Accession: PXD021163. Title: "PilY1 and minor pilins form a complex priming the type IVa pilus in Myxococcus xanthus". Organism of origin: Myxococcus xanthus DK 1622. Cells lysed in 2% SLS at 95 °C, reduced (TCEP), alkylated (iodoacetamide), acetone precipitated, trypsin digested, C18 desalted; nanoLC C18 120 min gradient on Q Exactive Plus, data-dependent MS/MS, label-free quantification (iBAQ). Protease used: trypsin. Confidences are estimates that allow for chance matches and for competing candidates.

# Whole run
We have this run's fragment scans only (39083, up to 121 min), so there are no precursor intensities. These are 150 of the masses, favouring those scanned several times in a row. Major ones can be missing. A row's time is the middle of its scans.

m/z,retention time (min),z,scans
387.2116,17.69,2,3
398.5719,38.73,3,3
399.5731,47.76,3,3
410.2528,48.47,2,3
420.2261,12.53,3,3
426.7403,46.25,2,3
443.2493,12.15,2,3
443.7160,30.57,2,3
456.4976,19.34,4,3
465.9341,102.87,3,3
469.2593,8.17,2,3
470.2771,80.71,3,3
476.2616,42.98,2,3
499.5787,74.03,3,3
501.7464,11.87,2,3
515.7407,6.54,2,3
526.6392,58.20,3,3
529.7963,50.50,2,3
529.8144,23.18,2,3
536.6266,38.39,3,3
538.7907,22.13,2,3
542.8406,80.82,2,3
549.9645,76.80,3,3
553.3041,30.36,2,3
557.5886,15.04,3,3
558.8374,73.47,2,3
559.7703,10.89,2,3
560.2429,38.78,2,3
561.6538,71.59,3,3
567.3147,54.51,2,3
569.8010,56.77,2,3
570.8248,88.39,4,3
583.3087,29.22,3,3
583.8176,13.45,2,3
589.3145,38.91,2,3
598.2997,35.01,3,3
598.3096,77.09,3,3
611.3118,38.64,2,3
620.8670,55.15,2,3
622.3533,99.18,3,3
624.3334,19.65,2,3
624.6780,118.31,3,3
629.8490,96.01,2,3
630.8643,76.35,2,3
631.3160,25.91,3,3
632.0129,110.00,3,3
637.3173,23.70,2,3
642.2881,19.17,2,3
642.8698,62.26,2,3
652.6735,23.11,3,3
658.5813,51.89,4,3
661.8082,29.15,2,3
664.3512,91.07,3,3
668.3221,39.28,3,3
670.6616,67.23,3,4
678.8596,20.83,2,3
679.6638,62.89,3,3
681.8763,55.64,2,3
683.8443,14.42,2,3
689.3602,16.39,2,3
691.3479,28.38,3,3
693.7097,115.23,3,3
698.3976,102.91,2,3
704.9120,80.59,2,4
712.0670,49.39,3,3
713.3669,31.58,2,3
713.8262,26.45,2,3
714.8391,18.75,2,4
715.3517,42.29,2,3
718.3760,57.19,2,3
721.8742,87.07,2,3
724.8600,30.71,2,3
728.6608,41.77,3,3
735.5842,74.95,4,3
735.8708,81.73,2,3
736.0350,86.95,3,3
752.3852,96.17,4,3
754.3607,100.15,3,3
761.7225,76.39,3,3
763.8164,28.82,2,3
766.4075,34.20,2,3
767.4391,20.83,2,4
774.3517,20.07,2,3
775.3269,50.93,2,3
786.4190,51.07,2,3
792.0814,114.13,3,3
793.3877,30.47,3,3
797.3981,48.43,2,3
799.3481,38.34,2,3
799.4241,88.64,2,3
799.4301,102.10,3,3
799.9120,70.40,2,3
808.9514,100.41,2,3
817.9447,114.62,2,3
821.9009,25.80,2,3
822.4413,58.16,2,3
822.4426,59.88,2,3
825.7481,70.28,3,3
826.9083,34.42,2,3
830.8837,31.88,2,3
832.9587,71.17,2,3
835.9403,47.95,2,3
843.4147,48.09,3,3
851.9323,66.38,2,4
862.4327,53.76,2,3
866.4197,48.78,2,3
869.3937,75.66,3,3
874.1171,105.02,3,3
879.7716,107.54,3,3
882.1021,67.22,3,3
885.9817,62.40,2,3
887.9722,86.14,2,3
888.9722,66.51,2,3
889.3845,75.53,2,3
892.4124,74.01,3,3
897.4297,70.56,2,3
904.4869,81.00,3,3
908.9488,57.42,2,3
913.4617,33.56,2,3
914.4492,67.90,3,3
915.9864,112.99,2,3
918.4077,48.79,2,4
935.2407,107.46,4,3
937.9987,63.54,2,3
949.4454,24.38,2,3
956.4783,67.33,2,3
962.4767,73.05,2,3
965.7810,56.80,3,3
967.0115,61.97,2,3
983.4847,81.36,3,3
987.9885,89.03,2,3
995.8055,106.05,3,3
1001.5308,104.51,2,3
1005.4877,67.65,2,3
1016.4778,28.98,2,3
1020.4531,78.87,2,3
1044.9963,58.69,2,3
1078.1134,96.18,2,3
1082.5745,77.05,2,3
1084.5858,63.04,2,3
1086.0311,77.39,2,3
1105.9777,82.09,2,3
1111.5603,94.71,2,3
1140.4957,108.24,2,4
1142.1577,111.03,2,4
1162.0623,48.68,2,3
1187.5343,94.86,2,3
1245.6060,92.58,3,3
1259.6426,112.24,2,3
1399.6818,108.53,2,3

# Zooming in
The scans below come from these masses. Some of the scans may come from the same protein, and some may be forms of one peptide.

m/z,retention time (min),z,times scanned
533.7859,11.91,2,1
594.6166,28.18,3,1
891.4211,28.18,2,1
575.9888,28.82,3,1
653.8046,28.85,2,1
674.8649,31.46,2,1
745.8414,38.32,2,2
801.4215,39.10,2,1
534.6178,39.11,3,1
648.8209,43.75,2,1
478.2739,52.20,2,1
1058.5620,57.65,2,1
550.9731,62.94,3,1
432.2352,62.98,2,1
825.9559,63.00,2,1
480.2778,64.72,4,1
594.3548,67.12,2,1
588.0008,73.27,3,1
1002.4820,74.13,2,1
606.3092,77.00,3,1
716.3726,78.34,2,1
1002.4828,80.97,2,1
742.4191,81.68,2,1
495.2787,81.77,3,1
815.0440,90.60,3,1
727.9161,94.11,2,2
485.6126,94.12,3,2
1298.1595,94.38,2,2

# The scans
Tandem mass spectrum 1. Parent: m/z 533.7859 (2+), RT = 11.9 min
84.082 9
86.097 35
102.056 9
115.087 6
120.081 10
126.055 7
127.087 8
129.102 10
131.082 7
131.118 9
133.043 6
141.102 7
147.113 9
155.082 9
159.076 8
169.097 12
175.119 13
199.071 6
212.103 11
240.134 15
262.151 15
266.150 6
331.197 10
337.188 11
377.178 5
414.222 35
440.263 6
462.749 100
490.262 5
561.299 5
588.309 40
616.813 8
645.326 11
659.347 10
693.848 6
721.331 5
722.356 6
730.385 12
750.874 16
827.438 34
Top hit: AAPPAAPASSAR
Estimated confidence: very strong, 99%
Source protein: SEC-C motif domain protein (MXAN_5551, Q1D0Y3)
Marked peaks: 462.749 is y10++, 588.309 is y6, 414.222 is y9++, 827.438 is y9, 240.134 is b3, 175.119 is y1, 169.097 is internal-AP, 730.385 is y8, 337.188 is b4, 659.347 is y7, 159.076 is internal-AS, 141.102 is internal-AP-CO, 131.082 is internal-AS-CO, 266.150 is internal-APP, 115.087 is a2

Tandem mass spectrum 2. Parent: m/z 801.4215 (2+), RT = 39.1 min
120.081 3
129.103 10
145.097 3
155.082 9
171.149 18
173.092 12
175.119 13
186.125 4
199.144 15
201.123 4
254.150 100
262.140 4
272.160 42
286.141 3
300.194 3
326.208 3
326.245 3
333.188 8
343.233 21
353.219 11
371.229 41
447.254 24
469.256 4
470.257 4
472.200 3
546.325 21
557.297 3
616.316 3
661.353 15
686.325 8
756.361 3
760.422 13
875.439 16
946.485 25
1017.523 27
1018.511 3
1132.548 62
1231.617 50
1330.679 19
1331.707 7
Top hit: ATVVVDAADVDVGKDK
Estimated confidence: very strong, 99%
Source protein: Iron-binding protein (MXAN_6576, Q1CY25)
Marked peaks: 254.150 is b3-H2O, 1132.548 is y11, 1231.617 is y12, 272.160 is b3, 371.229 is b4, 1017.523 is y10, 946.485 is y9, 447.254 is y4, 343.233 is a4, 546.325 is y5, 1330.679 is y13, 171.149 is internal-VV-CO, 875.439 is y8, 199.144 is internal-VV, 661.353 is y6, 760.422 is y7, 173.092 is b2, 353.219 is b4-H2O, 129.103 is y1-H2O, 155.082 is b2-H2O, 186.125 is internal-GK, 201.123 is internal-TV, 262.140 is y2, 286.141 is internal-VDA, 616.316 is y12++, 145.097 is a2, 300.194 is internal-TVV

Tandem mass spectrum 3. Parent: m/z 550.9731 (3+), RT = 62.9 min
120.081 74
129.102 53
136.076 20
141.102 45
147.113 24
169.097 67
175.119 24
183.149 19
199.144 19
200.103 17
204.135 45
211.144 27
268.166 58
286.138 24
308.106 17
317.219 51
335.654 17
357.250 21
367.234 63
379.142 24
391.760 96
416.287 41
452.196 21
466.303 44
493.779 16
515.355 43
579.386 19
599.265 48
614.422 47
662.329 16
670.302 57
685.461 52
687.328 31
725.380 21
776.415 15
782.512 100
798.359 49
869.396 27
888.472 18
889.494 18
Top hit: KYC[+57.0215]FAQAPAVVVLGK
Estimated confidence: very strong, 99%
Source protein: Peptidase, M16 (Pitrilysin) family (MXAN_3713, Q1D624)
Marked peaks: 782.512 is y8, 391.760 is y8++, 120.081 is F immonium, 169.097 is internal-AP, 367.234 is internal-PAVV, 268.166 is internal-PAV, 670.302 is b5, 129.102 is y1-H2O, 685.461 is y7, 317.219 is y3, 798.359 is b6, 599.265 is b4, 614.422 is y6, 204.135 is y2, 141.102 is internal-AP-CO, 466.303 is internal-PAVVV, 515.355 is y5, 416.287 is y4, 869.396 is b7, 147.113 is y1, 379.142 is internal-C[+57.0215]FA, 452.196 is b3, 136.076 is Y immonium, 199.144 is internal-VV, 579.386 is internal-PAVVVL, 308.106 is internal-C[+57.0215]F, 200.103 is internal-AQ, 335.654 is b5++

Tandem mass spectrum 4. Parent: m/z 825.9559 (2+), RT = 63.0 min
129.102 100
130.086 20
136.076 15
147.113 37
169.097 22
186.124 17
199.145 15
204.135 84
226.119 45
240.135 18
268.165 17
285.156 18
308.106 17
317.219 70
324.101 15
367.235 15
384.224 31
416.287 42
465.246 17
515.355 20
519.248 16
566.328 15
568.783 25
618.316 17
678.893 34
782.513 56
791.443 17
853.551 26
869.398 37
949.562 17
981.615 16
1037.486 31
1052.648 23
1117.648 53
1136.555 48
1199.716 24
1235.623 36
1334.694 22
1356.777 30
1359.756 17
Same neutral mass as scan 3, in a different charge state and at about the same time. The peaks in common include scan 3's b7, y1, y2, y3, y4, y5 and y8.
Top hit: KYC[+57.0215]FAQAPAVVVLGK
Estimated confidence: very strong, 99%
Source protein: Peptidase, M16 (Pitrilysin) family (MXAN_3713, Q1D624)
Marked peaks: 129.102 is y1-H2O, 204.135 is y2, 317.219 is y3, 782.513 is y8, 1136.555 is b10, 416.287 is y4, 869.398 is b7, 147.113 is y1, 1235.623 is b11, 1037.486 is b9, 853.551 is y9, 568.783 is b10++, 1199.716 is y12, 1052.648 is y11, 1334.694 is b12, 169.097 is internal-AP, 515.355 is y5, 130.086 is y1-NH3, 240.135 is internal-APA, 308.106 is internal-C[+57.0215]F, 268.165 is internal-PAV, 186.124 is y2-H2O, 618.316 is b11++, 1359.756 is y13, 519.248 is b9++, 981.615 is y10, 324.101 is internal-YC[+57.0215], 367.235 is internal-PAVV, 136.076 is Y immonium
Likely co-fragmented peptide: VVNAVVTVLPQPAAPAPAAPAKPAAR (3+, m/z 826.15): 199.145 is b2, 384.224 is b4, 949.562 is y10, 1117.648 is y12, 1356.777 is y15

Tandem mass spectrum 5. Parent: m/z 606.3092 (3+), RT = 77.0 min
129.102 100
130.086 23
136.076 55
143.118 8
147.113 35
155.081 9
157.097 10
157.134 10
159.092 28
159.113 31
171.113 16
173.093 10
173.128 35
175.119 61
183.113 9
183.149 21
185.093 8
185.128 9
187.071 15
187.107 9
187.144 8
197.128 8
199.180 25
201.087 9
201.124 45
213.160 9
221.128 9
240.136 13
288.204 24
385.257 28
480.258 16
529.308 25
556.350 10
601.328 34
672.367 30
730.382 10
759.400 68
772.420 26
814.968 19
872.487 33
Top hit: GVTADAEMAVLSASEPIR
Estimated confidence: strong, 90%
Source protein: Aspartokinase (MXAN_4877, Q1D2T9)
Marked peaks: 129.102 is a2, 759.400 is y7, 175.119 is y1, 201.124 is internal-VT, 173.128 is internal-VT-CO, 601.328 is y5, 872.487 is y8, 672.367 is y6, 385.257 is y3, 288.204 is y2, 171.113 is internal-AV, 187.071 is internal-AD, 240.136 is b3-H2O, 173.093 is internal-TA, 157.097 is b2, 155.081 is internal-TA-H2O, 201.087 is internal-AE, 183.113 is internal-VT-H2O, 213.160 is internal-VL, 143.118 is internal-AV-CO

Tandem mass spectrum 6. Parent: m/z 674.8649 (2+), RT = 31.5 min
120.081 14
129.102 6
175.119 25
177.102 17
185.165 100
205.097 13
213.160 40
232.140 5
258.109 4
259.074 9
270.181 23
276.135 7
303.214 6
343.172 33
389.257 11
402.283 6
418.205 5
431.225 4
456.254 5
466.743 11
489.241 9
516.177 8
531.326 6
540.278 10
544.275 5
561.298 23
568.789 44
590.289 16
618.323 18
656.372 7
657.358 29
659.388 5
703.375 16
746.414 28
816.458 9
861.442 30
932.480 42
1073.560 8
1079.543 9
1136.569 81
Top hit: LVGFADSQEVKR
Estimated confidence: very strong, 99%
Source protein: Adventurous gliding motility protein CglE (MXAN_4866, Q1D2U9)
Marked peaks: 185.165 is a2, 1136.569 is y10, 568.789 is y10++, 932.480 is y8, 213.160 is b2, 861.442 is y7, 746.414 is y6, 175.119 is y1, 270.181 is b3, 618.323 is y11++, 177.102 is internal-GF-CO, 120.081 is F immonium, 205.097 is internal-GF, 466.743 is y8++, 540.278 is y9++, 1079.543 is y9, 276.135 is internal-GFA, 303.214 is y2, 402.283 is y3, 531.326 is y4, 659.388 is y5, 258.109 is internal-QE, 431.225 is y7++

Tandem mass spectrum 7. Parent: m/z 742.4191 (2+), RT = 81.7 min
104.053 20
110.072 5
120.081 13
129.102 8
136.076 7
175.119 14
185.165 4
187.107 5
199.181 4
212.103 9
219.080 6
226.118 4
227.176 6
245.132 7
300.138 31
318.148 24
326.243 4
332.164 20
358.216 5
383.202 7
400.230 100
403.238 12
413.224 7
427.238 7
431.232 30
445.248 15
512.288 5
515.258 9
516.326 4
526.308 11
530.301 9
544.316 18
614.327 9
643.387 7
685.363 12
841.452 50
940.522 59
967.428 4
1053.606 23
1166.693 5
Top hit: VSMLIVVGAVDPQR
Estimated confidence: very strong, 99%
Source protein: Peptidase, M16 (Pitrilysin) family (MXAN_3713, Q1D624)
Marked peaks: 400.230 is y3, 940.522 is y9, 841.452 is y8, 300.138 is b3-H2O, 431.232 is b4, 318.148 is b3, 1053.606 is y10, 332.164 is internal-SML, 104.053 is M immonium, 544.316 is b5, 445.248 is internal-SMLI, 175.119 is y1, 685.363 is y6, 403.238 is a4, 526.308 is b5-H2O, 515.258 is y4, 614.327 is y5, 245.132 is internal-ML, 643.387 is b6, 413.224 is b4-H2O, 383.202 is y3-NH3, 227.176 is internal-LI, 219.080 is internal-SM, 358.216 is internal-MLI, 187.107 is b2, 1166.693 is y11, 199.181 is internal-LI-CO, 326.243 is internal-LIV, 226.118 is internal-PQ

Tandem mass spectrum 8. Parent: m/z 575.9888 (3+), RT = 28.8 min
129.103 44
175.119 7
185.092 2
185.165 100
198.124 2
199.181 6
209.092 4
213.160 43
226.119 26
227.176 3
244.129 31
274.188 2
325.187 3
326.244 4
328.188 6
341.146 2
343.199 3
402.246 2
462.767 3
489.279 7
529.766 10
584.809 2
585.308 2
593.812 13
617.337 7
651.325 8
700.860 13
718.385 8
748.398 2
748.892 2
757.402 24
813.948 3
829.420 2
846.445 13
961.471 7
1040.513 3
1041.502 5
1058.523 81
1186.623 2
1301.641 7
Top hit: VIIVDKPDQTQSQVR
Estimated confidence: very strong, 99%
Source protein: Peptidase, M16 (Pitrilysin) family (MXAN_3713, Q1D624)
Marked peaks: 185.165 is a2, 1058.523 is y9, 213.160 is b2, 244.129 is internal-DK, 757.402 is y13++, 700.860 is y12++, 593.812 is y10++, 846.445 is y7, 529.766 is y9++, 718.385 is y6, 651.325 is y11++, 1301.641 is y11, 961.471 is y8, 617.337 is y5, 175.119 is y1, 489.279 is y4, 199.181 is internal-II-CO, 328.188 is internal-IVD, 1041.502 is y9-NH3, 326.244 is b3, 227.176 is internal-II, 343.199 is internal-VDK, 813.948 is y14++, 1040.513 is y9-H2O, 1186.623 is y10, 829.420 is y7-NH3, 585.308 is y10-H2O++ isotope, 341.146 is internal-PDQ, 748.892 is y13-NH3++, 748.398 is y13-H2O++, 274.188 is y2, 402.246 is y3, 584.809 is y10-H2O++

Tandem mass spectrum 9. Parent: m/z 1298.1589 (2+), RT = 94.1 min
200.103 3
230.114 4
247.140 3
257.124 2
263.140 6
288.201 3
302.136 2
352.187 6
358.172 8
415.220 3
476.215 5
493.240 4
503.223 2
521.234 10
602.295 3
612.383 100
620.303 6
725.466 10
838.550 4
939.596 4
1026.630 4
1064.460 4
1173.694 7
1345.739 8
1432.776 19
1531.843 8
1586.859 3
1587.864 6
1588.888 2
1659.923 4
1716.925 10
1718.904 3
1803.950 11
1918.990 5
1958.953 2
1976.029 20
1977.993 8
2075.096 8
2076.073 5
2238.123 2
Top hit: TGAQYVGN[+0.9840]SGGAVSGDFSTLIPGAVLR
Estimated confidence: very strong, 98%
Source protein: Adventurous gliding motility protein CglE (MXAN_4866, Q1D2U9)
Marked peaks: 612.383 is y6, 1976.029 is y21, 1432.776 is y14, 1803.950 is y19, 725.466 is y7, 1716.925 is y18, 521.234 is b5, 1531.843 is y15, 2075.096 is y22, 358.172 is b4, 1345.739 is y13, 1173.694 is y11, 620.303 is b6, 263.140 is internal-YV, 1918.990 is y20, 1026.630 is y10, 230.114 is b3, 1659.923 is y17, 939.596 is y9, 493.240 is a5, 838.550 is y8, 1064.460 is b12, 602.295 is b6-H2O, 200.103 is internal-AQ, 288.201 is y2, 257.124 is internal-GAQ, 503.223 is b5-H2O, 2238.123 is y23, 1958.953 is y21-NH3

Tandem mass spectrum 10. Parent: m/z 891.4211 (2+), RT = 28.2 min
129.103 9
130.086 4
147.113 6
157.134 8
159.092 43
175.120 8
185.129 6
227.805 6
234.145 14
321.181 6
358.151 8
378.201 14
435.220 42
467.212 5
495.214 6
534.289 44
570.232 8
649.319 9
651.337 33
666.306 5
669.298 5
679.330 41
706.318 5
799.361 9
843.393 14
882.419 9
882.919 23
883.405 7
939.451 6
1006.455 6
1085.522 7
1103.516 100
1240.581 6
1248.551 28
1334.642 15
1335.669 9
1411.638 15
Top hit: ALWGNHPYGHDVGGSSK
Estimated confidence: very strong, 99%
Source protein: Peptidase, M16 (Pitrilysin) family (MXAN_3713, Q1D624)
Marked peaks: 1103.516 is y11, 534.289 is y6, 159.092 is W immonium, 435.220 is y5, 679.330 is b6, 651.337 is a6, 1248.551 is b11, 882.919 is p-NH3++, 1411.638 is y14, 378.201 is y4, 234.145 is y2, 843.393 is y9, 649.319 is y7, 129.103 is y1-H2O, 799.361 is y15++, 882.419 is p-H2O++, 570.232 is internal-PYGHD, 358.151 is internal-WGN, 157.134 is a2, 1085.522 is y11-H2O, 321.181 is y3, 1240.581 is y12, 495.214 is y10-NH3++, 1006.455 is y10, 185.129 is b2, 939.451 is b8, 147.113 is y1, 706.318 is y14++, 669.298 is y13-NH3++, 130.086 is y1-NH3

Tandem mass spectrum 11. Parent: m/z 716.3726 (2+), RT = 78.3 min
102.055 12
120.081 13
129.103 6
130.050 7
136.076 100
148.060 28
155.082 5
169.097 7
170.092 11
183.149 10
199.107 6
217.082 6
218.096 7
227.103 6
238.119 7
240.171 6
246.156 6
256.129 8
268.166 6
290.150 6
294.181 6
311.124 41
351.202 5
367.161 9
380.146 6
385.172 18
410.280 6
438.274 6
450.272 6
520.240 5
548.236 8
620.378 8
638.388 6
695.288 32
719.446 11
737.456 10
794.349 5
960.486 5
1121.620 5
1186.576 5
Top hit: GLGPITVVPASEYE
Estimated confidence: strong, 90%
Source protein: Peptidase, M16 (Pitrilysin) family (MXAN_3713, Q1D624)
Marked peaks: 136.076 is Y immonium, 311.124 is y2, 695.288 is y6, 148.060 is y1, 385.172 is internal-PASE, 102.055 is E immonium, 719.446 is b8-H2O, 737.456 is b8, 620.378 is b7-H2O, 256.129 is internal-PAS, 548.236 is internal-PASEY, 169.097 is internal-PA, 130.050 is y1-H2O, 238.119 is internal-PAS-H2O, 217.082 is internal-SE, 268.166 is internal-LGP, 438.274 is b5, 380.146 is internal-SEY, 638.388 is b7, 1121.620 is b12, 155.082 is internal-GP

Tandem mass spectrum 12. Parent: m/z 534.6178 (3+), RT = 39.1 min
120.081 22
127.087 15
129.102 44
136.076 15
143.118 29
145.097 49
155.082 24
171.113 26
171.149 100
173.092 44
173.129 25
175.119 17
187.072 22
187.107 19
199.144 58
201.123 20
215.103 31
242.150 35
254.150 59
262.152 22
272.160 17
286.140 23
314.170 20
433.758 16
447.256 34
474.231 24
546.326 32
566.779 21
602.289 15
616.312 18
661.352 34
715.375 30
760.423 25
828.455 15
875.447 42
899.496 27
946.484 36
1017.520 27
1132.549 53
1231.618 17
The same neutral mass as scan 2, in a different charge state and at about the same time. Recurring here: that scan's y6, y7, y8, y9, y10, y11, y12 and y12++.
Top hit: ATVVVDAADVDVGKDK
Estimated confidence: very strong, 99%
Source protein: Iron-binding protein (MXAN_6576, Q1CY25)
Marked peaks: 171.149 is internal-VV-CO, 254.150 is b3-H2O, 199.144 is internal-VV, 1132.549 is y11, 145.097 is a2, 129.102 is y1-H2O, 173.092 is b2, 875.447 is y8, 946.484 is y9, 447.256 is y4, 661.352 is y6, 546.326 is y5, 215.103 is internal-VD, 715.375 is y14++, 1017.520 is y10, 760.423 is y7, 173.129 is internal-TV-CO, 155.082 is b2-H2O, 286.140 is internal-VDA, 187.072 is internal-DA, 566.779 is y11++, 314.170 is internal-VVD, 201.123 is internal-TV, 187.107 is y3-NH3++, 616.312 is y12++, 1231.618 is y12, 272.160 is b3
Likely co-fragmented peptide: AVALLQPDSR (2+, m/z 535.30): 171.113 is b2, 175.119 is y1, 242.150 is b3, 262.152 is y2, 474.231 is y4, 602.289 is y5, 828.455 is y7, 899.496 is y8

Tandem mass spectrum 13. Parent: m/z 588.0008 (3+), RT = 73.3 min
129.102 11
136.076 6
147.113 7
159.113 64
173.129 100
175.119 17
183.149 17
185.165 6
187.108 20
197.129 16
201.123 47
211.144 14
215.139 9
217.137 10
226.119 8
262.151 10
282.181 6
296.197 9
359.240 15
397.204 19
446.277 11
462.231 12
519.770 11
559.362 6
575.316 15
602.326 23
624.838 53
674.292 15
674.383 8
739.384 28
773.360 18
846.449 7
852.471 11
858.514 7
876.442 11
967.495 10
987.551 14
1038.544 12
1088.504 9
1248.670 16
Top hit: TVITVPLADIHGADALR
Estimated confidence: very strong, 99%
Source protein: Aspartokinase (MXAN_4877, Q1D2T9)
Marked peaks: 173.129 is a2, 624.838 is y12++, 201.123 is b2, 739.384 is y7, 602.326 is y6, 175.119 is y1, 183.149 is internal-PL-CO, 197.129 is internal-VP, 1248.670 is y12, 359.240 is y3, 211.144 is internal-PL, 519.770 is y10++, 852.471 is y8, 967.495 is y9, 215.139 is internal-IT, 296.197 is b3-H2O, 282.181 is internal-PLA
Likely co-fragmented peptide: C[+57.0215]RDLEVLSDVIAESR (3+, m/z 587.96): 262.151 is y2, 462.231 is y4, 575.316 is y5, 674.292 is b5, 674.383 is y6, 773.360 is b6, 876.442 is y8, 1088.504 is b9

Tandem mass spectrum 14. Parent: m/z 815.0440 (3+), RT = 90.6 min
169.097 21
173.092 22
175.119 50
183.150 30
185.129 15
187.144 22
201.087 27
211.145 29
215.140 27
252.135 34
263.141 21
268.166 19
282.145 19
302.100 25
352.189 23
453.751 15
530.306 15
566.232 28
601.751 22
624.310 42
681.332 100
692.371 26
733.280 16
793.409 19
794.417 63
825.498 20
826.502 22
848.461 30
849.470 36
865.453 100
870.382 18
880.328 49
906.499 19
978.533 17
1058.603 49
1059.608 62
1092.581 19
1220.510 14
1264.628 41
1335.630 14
Top hit: MGHEDYFPATAMNIALGGGFTSR
Estimated confidence: strong, 90%
Source protein: Peptidase, M16 (Pitrilysin) family (MXAN_3713, Q1D624)
Marked peaks: 865.453 is y9, 681.332 is y7, 794.417 is y8, 175.119 is y1, 880.328 is b7, 624.310 is y6, 566.232 is b10-H2O++, 601.751 is b11-H2O++, 173.092 is internal-AT, 169.097 is internal-PA, 1092.581 is y11, 978.533 is y10, 185.129 is internal-IA, 1220.510 is b11

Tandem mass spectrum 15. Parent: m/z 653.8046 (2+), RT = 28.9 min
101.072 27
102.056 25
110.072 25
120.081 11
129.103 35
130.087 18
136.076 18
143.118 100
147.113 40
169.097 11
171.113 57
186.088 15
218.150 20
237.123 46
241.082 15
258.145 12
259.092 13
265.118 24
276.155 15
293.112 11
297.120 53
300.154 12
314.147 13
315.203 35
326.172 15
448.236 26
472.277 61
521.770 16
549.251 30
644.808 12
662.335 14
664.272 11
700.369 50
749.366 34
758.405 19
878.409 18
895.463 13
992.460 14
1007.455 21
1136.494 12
Top hit: GLEEESLSDEAK
Estimated confidence: very strong, 99%
Source protein: SEC-C motif domain protein (MXAN_5551, Q1D0Y3)
Marked peaks: 143.118 is a2, 171.113 is b2, 147.113 is y1, 129.103 is y1-H2O, 749.366 is y7, 549.251 is y5, 102.056 is E immonium, 1007.455 is y9, 218.150 is y2, 130.087 is y1-NH3, 878.409 is y8, 662.335 is y6, 1136.494 is y10, 300.154 is b3
Likely co-fragmented peptide: TYFHDISQPAK (2+, m/z 653.83): 265.118 is b2, 315.203 is y3, 664.272 is b5, 758.405 is y7, 895.463 is y8

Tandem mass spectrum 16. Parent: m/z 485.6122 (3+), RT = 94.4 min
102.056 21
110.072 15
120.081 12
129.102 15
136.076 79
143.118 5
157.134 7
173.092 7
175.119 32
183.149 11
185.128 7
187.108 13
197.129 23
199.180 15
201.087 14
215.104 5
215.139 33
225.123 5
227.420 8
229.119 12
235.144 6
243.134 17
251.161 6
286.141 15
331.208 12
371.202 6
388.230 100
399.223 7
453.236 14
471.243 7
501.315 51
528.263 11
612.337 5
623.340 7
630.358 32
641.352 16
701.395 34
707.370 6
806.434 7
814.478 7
Top hit: EIIDVALAEIGGVR
Estimated confidence: very strong, 99%
Source protein: Peptidase, M16 (Pitrilysin) family (MXAN_3713, Q1D624)
Marked peaks: 388.230 is y4, 501.315 is y5, 701.395 is y7, 215.139 is a2, 175.119 is y1, 630.358 is y6, 102.056 is a1, 243.134 is b2, 641.352 is b6, 286.141 is internal-DVA, 201.087 is internal-AE, 453.236 is b4-H2O, 187.108 is internal-DV-CO, 331.208 is y3, 229.119 is internal-ID, 399.223 is internal-IDVA, 814.478 is y8, 157.134 is internal-AL-CO, 623.340 is b6-H2O, 471.243 is b4, 173.092 is internal-AE-CO, 185.128 is internal-AL, 371.202 is y4-NH3, 251.161 is y5++, 225.123 is b2-H2O, 215.104 is internal-DV

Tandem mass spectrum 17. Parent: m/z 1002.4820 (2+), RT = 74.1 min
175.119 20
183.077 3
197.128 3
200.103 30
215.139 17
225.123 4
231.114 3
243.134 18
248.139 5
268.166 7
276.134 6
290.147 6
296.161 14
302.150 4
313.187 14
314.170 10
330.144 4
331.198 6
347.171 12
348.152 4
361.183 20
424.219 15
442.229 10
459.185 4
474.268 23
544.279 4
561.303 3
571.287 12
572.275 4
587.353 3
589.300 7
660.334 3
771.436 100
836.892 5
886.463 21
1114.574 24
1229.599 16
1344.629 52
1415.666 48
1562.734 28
Top hit: ELAQFAN[+0.9840]DLDDPSIIADR
Estimated confidence: very strong, 99%
Source protein: Peptidase, M16 (Pitrilysin) family (MXAN_3713, Q1D624)
Marked peaks: 771.436 is y7, 1344.629 is y12, 1415.666 is y13, 200.103 is internal-AQ, 1562.734 is y14, 1114.574 is y10, 474.268 is y4, 886.463 is y8, 361.183 is y3, 175.119 is y1, 243.134 is b2, 215.139 is a2, 1229.599 is y11, 424.219 is b4-H2O, 313.187 is internal-LAQ, 296.161 is b3-H2O, 571.287 is b5-H2O, 347.171 is internal-AQF, 314.170 is b3, 442.229 is b4, 589.300 is b5, 276.134 is internal-QF, 290.147 is y2, 836.892 is y15-H2O++, 248.139 is internal-QF-CO, 225.123 is b2-H2O, 572.275 is b5-NH3, 587.353 is y5, 561.303 is a5, 660.334 is b6

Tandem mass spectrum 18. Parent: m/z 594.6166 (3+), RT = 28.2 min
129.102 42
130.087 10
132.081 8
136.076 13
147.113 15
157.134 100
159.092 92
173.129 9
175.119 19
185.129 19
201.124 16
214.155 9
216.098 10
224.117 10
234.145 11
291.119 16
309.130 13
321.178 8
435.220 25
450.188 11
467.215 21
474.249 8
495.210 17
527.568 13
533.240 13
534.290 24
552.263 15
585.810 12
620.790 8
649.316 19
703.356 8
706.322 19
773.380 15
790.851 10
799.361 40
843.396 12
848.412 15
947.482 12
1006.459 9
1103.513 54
The same neutral mass as scan 10, in a different charge state and at about the same time. Recurring here: that scan's y5, y6, y7, y9, y10, y11, y14++ and y15++.
Top hit: ALWGNHPYGHDVGGSSK
Estimated confidence: very strong, 99%
Source protein: Peptidase, M16 (Pitrilysin) family (MXAN_3713, Q1D624)
Marked peaks: 157.134 is a2, 159.092 is W immonium, 1103.513 is y11, 129.102 is y1-H2O, 799.361 is y15++, 435.220 is y5, 534.290 is y6, 649.316 is y7, 706.322 is y14++, 185.129 is b2, 495.210 is internal-WGNH, 552.263 is y11++, 147.113 is y1, 136.076 is Y immonium, 533.240 is y15+++, 309.130 is internal-GNH, 843.396 is y9, 234.145 is y2, 130.087 is y1-NH3, 790.851 is y15-NH3++, 1006.459 is y10, 620.790 is y12++, 321.178 is y3

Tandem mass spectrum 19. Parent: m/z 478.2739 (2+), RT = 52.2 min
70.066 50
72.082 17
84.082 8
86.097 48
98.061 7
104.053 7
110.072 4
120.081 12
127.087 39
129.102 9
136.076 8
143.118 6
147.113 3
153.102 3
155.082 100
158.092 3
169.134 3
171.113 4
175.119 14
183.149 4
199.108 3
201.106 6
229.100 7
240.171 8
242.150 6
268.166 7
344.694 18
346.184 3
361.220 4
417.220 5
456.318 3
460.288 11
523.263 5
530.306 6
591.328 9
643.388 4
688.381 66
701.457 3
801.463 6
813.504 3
Top hit: GPLPMVSVR
Estimated confidence: very strong, 99%
Source protein: Peptidase, M16 (Pitrilysin) family (MXAN_3713, Q1D624)
Marked peaks: 155.082 is b2, 688.381 is y6, 70.066 is P immonium, 86.097 is L/I immonium, 127.087 is a2, 344.694 is y6++, 72.082 is V immonium, 175.119 is y1, 460.288 is y4, 591.328 is y5, 240.171 is a3, 268.166 is b3, 229.100 is internal-PM, 104.053 is M immonium, 201.106 is internal-PM-CO, 801.463 is y7, 417.220 is internal-MVSV, 361.220 is y3, 158.092 is y1-NH3

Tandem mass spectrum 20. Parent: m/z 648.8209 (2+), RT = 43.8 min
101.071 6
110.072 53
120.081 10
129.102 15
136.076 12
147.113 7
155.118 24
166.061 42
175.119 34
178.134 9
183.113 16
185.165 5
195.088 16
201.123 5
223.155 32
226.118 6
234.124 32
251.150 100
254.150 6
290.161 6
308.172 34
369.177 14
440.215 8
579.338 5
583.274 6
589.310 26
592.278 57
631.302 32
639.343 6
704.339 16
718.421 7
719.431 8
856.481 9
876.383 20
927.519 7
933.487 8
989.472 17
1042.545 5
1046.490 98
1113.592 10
Top hit: LHGLGDDWVER
Estimated confidence: very strong, 99%
Source protein: Peptidase, M16 (Pitrilysin) family (MXAN_3713, Q1D624)
Marked peaks: 251.150 is b2, 1046.490 is y9, 592.278 is y10++, 110.072 is H immonium, 308.172 is b3, 175.119 is y1, 223.155 is a2, 589.310 is y4, 876.383 is y7, 989.472 is y8, 195.088 is internal-HG, 704.339 is y5, 290.161 is b3-H2O, 583.274 is y10-H2O++

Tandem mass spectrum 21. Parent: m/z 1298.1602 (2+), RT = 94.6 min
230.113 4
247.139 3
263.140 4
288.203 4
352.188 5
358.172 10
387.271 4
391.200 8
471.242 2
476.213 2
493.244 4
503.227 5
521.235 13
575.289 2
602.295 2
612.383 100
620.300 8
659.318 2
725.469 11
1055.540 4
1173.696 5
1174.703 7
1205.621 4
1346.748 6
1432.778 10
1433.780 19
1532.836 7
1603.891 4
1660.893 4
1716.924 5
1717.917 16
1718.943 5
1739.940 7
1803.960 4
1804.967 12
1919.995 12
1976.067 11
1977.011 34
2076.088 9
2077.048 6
Top hit: no reliable match

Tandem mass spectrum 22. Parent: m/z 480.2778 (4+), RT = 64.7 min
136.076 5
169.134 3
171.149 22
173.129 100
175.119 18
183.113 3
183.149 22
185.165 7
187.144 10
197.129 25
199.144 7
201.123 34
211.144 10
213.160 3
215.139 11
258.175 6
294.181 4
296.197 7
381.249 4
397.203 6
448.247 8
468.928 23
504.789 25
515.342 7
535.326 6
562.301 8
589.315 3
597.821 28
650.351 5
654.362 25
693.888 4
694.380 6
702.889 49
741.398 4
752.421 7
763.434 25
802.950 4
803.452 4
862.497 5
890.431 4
Compared with scan 13, the neutral mass is about 156.10 Da heavier. Shared peaks include that scan's b2 and y1. Shifted by that mass, divided by the ion's charge: that scan's y3 to 515.342 (y4 here), y10++ to 597.821 (y11++ here), y12++ to 702.889 (y13++ here).
Top hit: TVITVPLADIHGADALRR
Estimated confidence: very strong, 99%
Source protein: Aspartokinase (MXAN_4877, Q1D2T9)
Marked peaks: 173.129 is a2, 702.889 is y13++, 201.123 is b2, 597.821 is y11++, 197.129 is internal-VP, 654.362 is y12++, 504.789 is y9++, 468.928 is y13+++, 183.149 is internal-PL-CO, 175.119 is y1, 215.139 is internal-IT, 211.144 is internal-PL, 187.144 is internal-IT-CO, 448.247 is y8++, 562.301 is y10++, 515.342 is y4, 296.197 is b3-H2O, 752.421 is y14++, 185.165 is internal-VI-CO, 258.175 is y4++, 694.380 is y13-NH3++, 381.249 is internal-VPLA, 803.452 is y15++ isotope, 693.888 is y13-H2O++, 802.950 is y15++, 741.398 is y7-NH3, 183.113 is b2-H2O, 169.134 is internal-VP-CO, 213.160 is internal-VI

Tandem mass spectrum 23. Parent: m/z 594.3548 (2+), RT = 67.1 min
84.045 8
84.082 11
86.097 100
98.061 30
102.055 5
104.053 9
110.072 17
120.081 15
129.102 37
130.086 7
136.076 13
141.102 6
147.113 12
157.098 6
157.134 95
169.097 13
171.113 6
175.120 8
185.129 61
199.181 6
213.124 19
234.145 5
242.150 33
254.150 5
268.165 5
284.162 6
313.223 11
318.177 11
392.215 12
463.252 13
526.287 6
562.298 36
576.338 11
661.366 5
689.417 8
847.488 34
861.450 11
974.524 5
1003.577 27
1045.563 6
Top hit: AIGVGTLLASASK
Estimated confidence: very strong, 99%
Source protein: SEC-C motif domain protein (MXAN_5551, Q1D0Y3)
Marked peaks: 86.097 is L/I immonium, 157.134 is a2, 185.129 is b2, 129.102 is y1-H2O, 847.488 is y9, 242.150 is b3, 1003.577 is y11, 463.252 is y5, 147.113 is y1, 392.215 is y4, 84.082 is K-NH3 immonium, 576.338 is y6, 689.417 is y7, 130.086 is y1-NH3, 157.098 is internal-GV, 171.113 is internal-IG, 234.145 is y2

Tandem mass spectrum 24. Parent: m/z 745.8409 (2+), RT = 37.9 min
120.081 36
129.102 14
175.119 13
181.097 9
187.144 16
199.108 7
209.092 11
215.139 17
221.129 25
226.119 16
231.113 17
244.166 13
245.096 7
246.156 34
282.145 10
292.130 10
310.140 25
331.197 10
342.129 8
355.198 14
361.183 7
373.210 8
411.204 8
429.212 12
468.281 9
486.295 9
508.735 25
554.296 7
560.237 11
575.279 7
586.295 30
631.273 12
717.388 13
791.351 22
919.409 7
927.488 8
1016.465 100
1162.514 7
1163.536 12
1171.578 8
Top hit: EPTFPQSEVDDAR
Estimated confidence: very strong, 99%
Source protein: Peptidase, M16 (Pitrilysin) family (MXAN_3713, Q1D624)
Marked peaks: 1016.465 is y9, 120.081 is F immonium, 246.156 is y2, 508.735 is y9++, 310.140 is b3-H2O, 791.351 is y7, 226.119 is internal-PQ, 175.119 is y1, 1163.536 is y10, 209.092 is b2-H2O, 575.279 is y5, 919.409 is y8, 199.108 is a2, 361.183 is y3

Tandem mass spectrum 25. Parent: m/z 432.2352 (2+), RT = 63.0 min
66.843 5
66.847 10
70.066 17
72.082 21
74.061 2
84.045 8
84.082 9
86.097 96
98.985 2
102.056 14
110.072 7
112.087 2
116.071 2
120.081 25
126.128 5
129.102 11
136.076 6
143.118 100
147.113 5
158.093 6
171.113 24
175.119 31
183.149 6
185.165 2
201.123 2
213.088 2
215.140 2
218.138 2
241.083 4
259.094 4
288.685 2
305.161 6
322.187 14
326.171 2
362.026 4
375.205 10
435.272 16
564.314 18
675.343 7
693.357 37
Top hit: GLEELFR
Estimated confidence: very strong, 99%
Source protein: Iron-binding protein (MXAN_6576, Q1CY25)
Marked peaks: 143.118 is a2, 86.097 is L/I immonium, 693.357 is y5, 175.119 is y1, 120.081 is F immonium, 171.113 is b2, 564.314 is y4, 435.272 is y3, 322.187 is y2, 102.056 is E immonium, 84.045 is E-H2O immonium, 675.343 is y5-H2O, 158.093 is y1-NH3, 305.161 is y2-NH3, 241.083 is internal-EE-H2O, 259.094 is internal-EE, 112.087 is R-NH3 immonium

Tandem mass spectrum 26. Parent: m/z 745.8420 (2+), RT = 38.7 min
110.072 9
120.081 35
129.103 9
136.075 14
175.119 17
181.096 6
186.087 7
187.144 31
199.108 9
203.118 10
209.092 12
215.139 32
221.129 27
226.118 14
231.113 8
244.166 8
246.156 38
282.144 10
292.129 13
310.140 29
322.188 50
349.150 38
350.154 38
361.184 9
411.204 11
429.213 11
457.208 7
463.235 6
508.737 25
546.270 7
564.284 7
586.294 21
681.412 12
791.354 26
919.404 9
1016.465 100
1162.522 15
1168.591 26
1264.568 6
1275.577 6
The same precursor as scan 24. The peaks in common include scan 24's y1, y2, y3, y7, y8, y9 and y9++.
Top hit: EPTFPQSEVDDAR
Estimated confidence: very strong, 99%
Source protein: Peptidase, M16 (Pitrilysin) family (MXAN_3713, Q1D624)
Marked peaks: 1016.465 is y9, 246.156 is y2, 120.081 is F immonium, 310.140 is b3-H2O, 791.354 is y7, 508.737 is y9++, 175.119 is y1, 226.118 is internal-PQ, 209.092 is b2-H2O, 199.108 is a2, 919.404 is y8, 361.184 is y3, 457.208 is b4-H2O

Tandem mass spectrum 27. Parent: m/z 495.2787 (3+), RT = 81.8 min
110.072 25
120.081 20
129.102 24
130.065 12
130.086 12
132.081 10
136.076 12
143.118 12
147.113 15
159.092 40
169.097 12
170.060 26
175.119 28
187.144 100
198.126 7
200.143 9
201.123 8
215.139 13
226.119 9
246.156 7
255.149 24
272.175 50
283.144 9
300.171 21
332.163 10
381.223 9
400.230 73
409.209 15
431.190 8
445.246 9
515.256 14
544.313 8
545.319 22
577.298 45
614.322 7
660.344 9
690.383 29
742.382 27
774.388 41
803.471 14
The same neutral mass as scan 7, at another charge and at about the same time. Shared peaks include scan 7's b5, y1, y3, y4 and y5.
Top hit: VSMLIVVGAVDPQR
Estimated confidence: strong, 90%
Source protein: Peptidase, M16 (Pitrilysin) family (MXAN_3713, Q1D624)
Marked peaks: 400.230 is y3, 175.119 is y1, 742.382 is y7, 515.256 is y4, 169.097 is b2-H2O, 332.163 is internal-SML, 445.246 is internal-SMLI, 544.313 is b5, 614.322 is y5

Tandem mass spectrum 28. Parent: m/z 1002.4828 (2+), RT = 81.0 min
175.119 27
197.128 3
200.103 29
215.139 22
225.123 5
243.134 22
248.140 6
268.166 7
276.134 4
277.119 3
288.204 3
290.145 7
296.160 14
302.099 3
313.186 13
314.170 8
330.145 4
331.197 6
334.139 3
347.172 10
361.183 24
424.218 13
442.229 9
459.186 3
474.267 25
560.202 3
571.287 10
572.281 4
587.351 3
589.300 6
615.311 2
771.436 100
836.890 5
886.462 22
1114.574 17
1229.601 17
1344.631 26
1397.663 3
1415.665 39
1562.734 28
Same precursor as scan 17, but 7 min later. Recurring here: scan 17's y5, y7, y8, y10, y11, y12, y13 and y14.
Top hit: ELAQFAN[+0.9840]DLDDPSIIADR
Estimated confidence: very strong, 99%
Source protein: Peptidase, M16 (Pitrilysin) family (MXAN_3713, Q1D624)
Marked peaks: 771.436 is y7, 1415.665 is y13, 200.103 is internal-AQ, 1562.734 is y14, 175.119 is y1, 1344.631 is y12, 474.267 is y4, 361.183 is y3, 215.139 is a2, 886.462 is y8, 243.134 is b2, 1229.601 is y11, 1114.574 is y10, 296.160 is b3-H2O, 424.218 is b4-H2O, 313.186 is internal-LAQ, 347.172 is internal-AQF, 571.287 is b5-H2O, 442.229 is b4, 314.170 is b3, 290.145 is y2, 248.140 is internal-QF-CO, 589.300 is b5, 225.123 is b2-H2O, 836.890 is y15-H2O++, 276.134 is internal-QF, 1397.663 is y13-H2O, 587.351 is y5, 302.099 is internal-AN[+0.9840]D, 334.139 is internal-FAN[+0.9840]

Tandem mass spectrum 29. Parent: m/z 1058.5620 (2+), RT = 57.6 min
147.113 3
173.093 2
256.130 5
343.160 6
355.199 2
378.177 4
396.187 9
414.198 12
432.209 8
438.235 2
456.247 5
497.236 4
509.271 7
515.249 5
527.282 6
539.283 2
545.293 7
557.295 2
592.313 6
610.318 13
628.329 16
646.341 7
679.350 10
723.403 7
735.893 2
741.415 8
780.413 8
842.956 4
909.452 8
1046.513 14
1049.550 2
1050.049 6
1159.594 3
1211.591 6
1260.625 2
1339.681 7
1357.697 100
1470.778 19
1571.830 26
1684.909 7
Top hit: ATTSALTLPTLHESTTSSGLK
Estimated confidence: very strong, 99%
Source protein: Peptidase, M16 (Pitrilysin) family (MXAN_3713, Q1D624)
Marked peaks: 1357.697 is y13, 1571.830 is y15, 1470.778 is y14, 628.329 is b7-H2O, 1046.513 is y10, 414.198 is b5-H2O, 679.350 is y13++, 909.452 is y9, 741.415 is b8-H2O, 432.209 is b5, 780.413 is y8, 1339.681 is y13-H2O, 646.341 is b7, 1684.909 is y16, 545.293 is b6, 343.160 is b4-H2O, 527.282 is b6-H2O, 1050.049 is p-NH3++, 515.249 is y10-NH3++, 256.130 is b3-H2O, 842.956 is y16++, 1159.594 is y11, 147.113 is y1, 735.893 is y14++, 1049.550 is p-H2O++, 173.093 is b2

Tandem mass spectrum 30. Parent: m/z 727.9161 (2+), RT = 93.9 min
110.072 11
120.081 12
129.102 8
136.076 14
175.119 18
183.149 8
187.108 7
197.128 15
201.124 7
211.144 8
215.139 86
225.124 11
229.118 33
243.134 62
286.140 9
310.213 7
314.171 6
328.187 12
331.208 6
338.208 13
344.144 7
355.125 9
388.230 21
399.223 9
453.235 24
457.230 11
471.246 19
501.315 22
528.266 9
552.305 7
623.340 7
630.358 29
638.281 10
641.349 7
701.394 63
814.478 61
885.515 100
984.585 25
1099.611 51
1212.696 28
The same neutral mass as scan 16, in a different charge state. Shared peaks include that scan's b6, y1, y3, y4, y5, y6, y7 and y8.
Top hit: EIIDVALAEIGGVR
Estimated confidence: very strong, 99%
Source protein: Peptidase, M16 (Pitrilysin) family (MXAN_3713, Q1D624)
Marked peaks: 885.515 is y9, 215.139 is a2, 701.394 is y7, 243.134 is b2, 814.478 is y8, 1099.611 is y11, 229.118 is internal-ID, 630.358 is y6, 1212.696 is y12, 984.585 is y10, 453.235 is b4-H2O, 501.315 is y5, 388.230 is y4, 471.246 is b4, 175.119 is y1, 338.208 is b3-H2O, 328.187 is internal-IDV, 225.124 is b2-H2O, 399.223 is internal-IDVA, 286.140 is internal-DVA, 552.305 is b5-H2O, 641.349 is b6, 201.124 is internal-ID-CO, 623.340 is b6-H2O, 314.171 is internal-LAE, 331.208 is y3

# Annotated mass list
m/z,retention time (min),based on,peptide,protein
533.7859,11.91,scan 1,AAPPAAPASSAR,SEC-C motif domain protein (Q1D0Y3)
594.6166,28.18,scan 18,ALWGNHPYGHDVGGSSK,"Peptidase, M16 (Pitrilysin) family (Q1D624)"
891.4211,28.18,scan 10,ALWGNHPYGHDVGGSSK,"Peptidase, M16 (Pitrilysin) family (Q1D624)"
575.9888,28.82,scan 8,VIIVDKPDQTQSQVR,"Peptidase, M16 (Pitrilysin) family (Q1D624)"
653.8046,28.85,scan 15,GLEEESLSDEAK,SEC-C motif domain protein (Q1D0Y3)
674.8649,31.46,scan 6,LVGFADSQEVKR,Adventurous gliding motility protein CglE (Q1D2U9)
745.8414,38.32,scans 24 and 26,EPTFPQSEVDDAR,"Peptidase, M16 (Pitrilysin) family (Q1D624)"
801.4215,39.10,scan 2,ATVVVDAADVDVGKDK,Iron-binding protein (Q1CY25)
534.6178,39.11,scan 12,ATVVVDAADVDVGKDK,Iron-binding protein (Q1CY25)
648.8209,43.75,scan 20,LHGLGDDWVER,"Peptidase, M16 (Pitrilysin) family (Q1D624)"
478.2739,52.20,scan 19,GPLPMVSVR,"Peptidase, M16 (Pitrilysin) family (Q1D624)"
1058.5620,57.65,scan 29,ATTSALTLPTLHESTTSSGLK,"Peptidase, M16 (Pitrilysin) family (Q1D624)"
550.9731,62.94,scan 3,KYC[+57.0215]FAQAPAVVVLGK,"Peptidase, M16 (Pitrilysin) family (Q1D624)"
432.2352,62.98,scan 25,GLEELFR,Iron-binding protein (Q1CY25)
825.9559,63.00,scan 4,KYC[+57.0215]FAQAPAVVVLGK,"Peptidase, M16 (Pitrilysin) family (Q1D624)"
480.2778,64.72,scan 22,TVITVPLADIHGADALRR,Aspartokinase (Q1D2T9)
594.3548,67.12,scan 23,AIGVGTLLASASK,SEC-C motif domain protein (Q1D0Y3)
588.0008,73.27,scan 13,TVITVPLADIHGADALR,Aspartokinase (Q1D2T9)
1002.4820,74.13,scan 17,ELAQFAN[+0.9840]DLDDPSIIADR,"Peptidase, M16 (Pitrilysin) family (Q1D624)"
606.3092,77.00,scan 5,GVTADAEMAVLSASEPIR,Aspartokinase (Q1D2T9)
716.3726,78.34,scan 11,GLGPITVVPASEYE,"Peptidase, M16 (Pitrilysin) family (Q1D624)"
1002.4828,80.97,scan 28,ELAQFAN[+0.9840]DLDDPSIIADR,"Peptidase, M16 (Pitrilysin) family (Q1D624)"
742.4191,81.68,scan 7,VSMLIVVGAVDPQR,"Peptidase, M16 (Pitrilysin) family (Q1D624)"
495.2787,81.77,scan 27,VSMLIVVGAVDPQR,"Peptidase, M16 (Pitrilysin) family (Q1D624)"
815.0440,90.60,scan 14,MGHEDYFPATAMNIALGGGFTSR,"Peptidase, M16 (Pitrilysin) family (Q1D624)"
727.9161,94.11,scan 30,EIIDVALAEIGGVR,"Peptidase, M16 (Pitrilysin) family (Q1D624)"
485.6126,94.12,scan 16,EIIDVALAEIGGVR,"Peptidase, M16 (Pitrilysin) family (Q1D624)"
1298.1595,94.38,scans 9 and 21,TGAQYVGN[+0.9840]SGGAVSGDFSTLIPGAVLR,Adventurous gliding motility protein CglE (Q1D2U9)

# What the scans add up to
- Scans 1, 15 and 23: 3 peptides of SEC-C motif domain protein (MXAN_5551, Q1D0Y3). These scans cover residues 42-53, 161-173 and 214-225 of its 441 residues.
- Scans 2, 12 and 25: 2 peptides of Iron-binding protein (MXAN_6576, Q1CY25). These scans cover residues 236-251 and 281-287 of its 299 residues.
- Scans 3, 4, 7, 8, 10, 11, 14, 16, 17, 18, 19, 20, 24, 26, 27, 28, 29 and 30: 12 peptides of Peptidase, M16 (Pitrilysin) family (MXAN_3713, Q1D624). These scans cover residues 38-58, 65-73, 154-166, 169-186, 191-207, 229-242, 276-290, 298-320, 361-374, 413-423, 442-456 and 466-479 of its 479 residues.
- Scans 5, 13 and 22: 3 peptides of Aspartokinase (MXAN_4877, Q1D2T9). These scans cover residues 253-270 and 300-317 of its 397 residues.
- Scans 6 and 9: 2 peptides of Adventurous gliding motility protein CglE (MXAN_4866, Q1D2U9). These scans cover residues 98-124 and 127-138 of its 209 residues.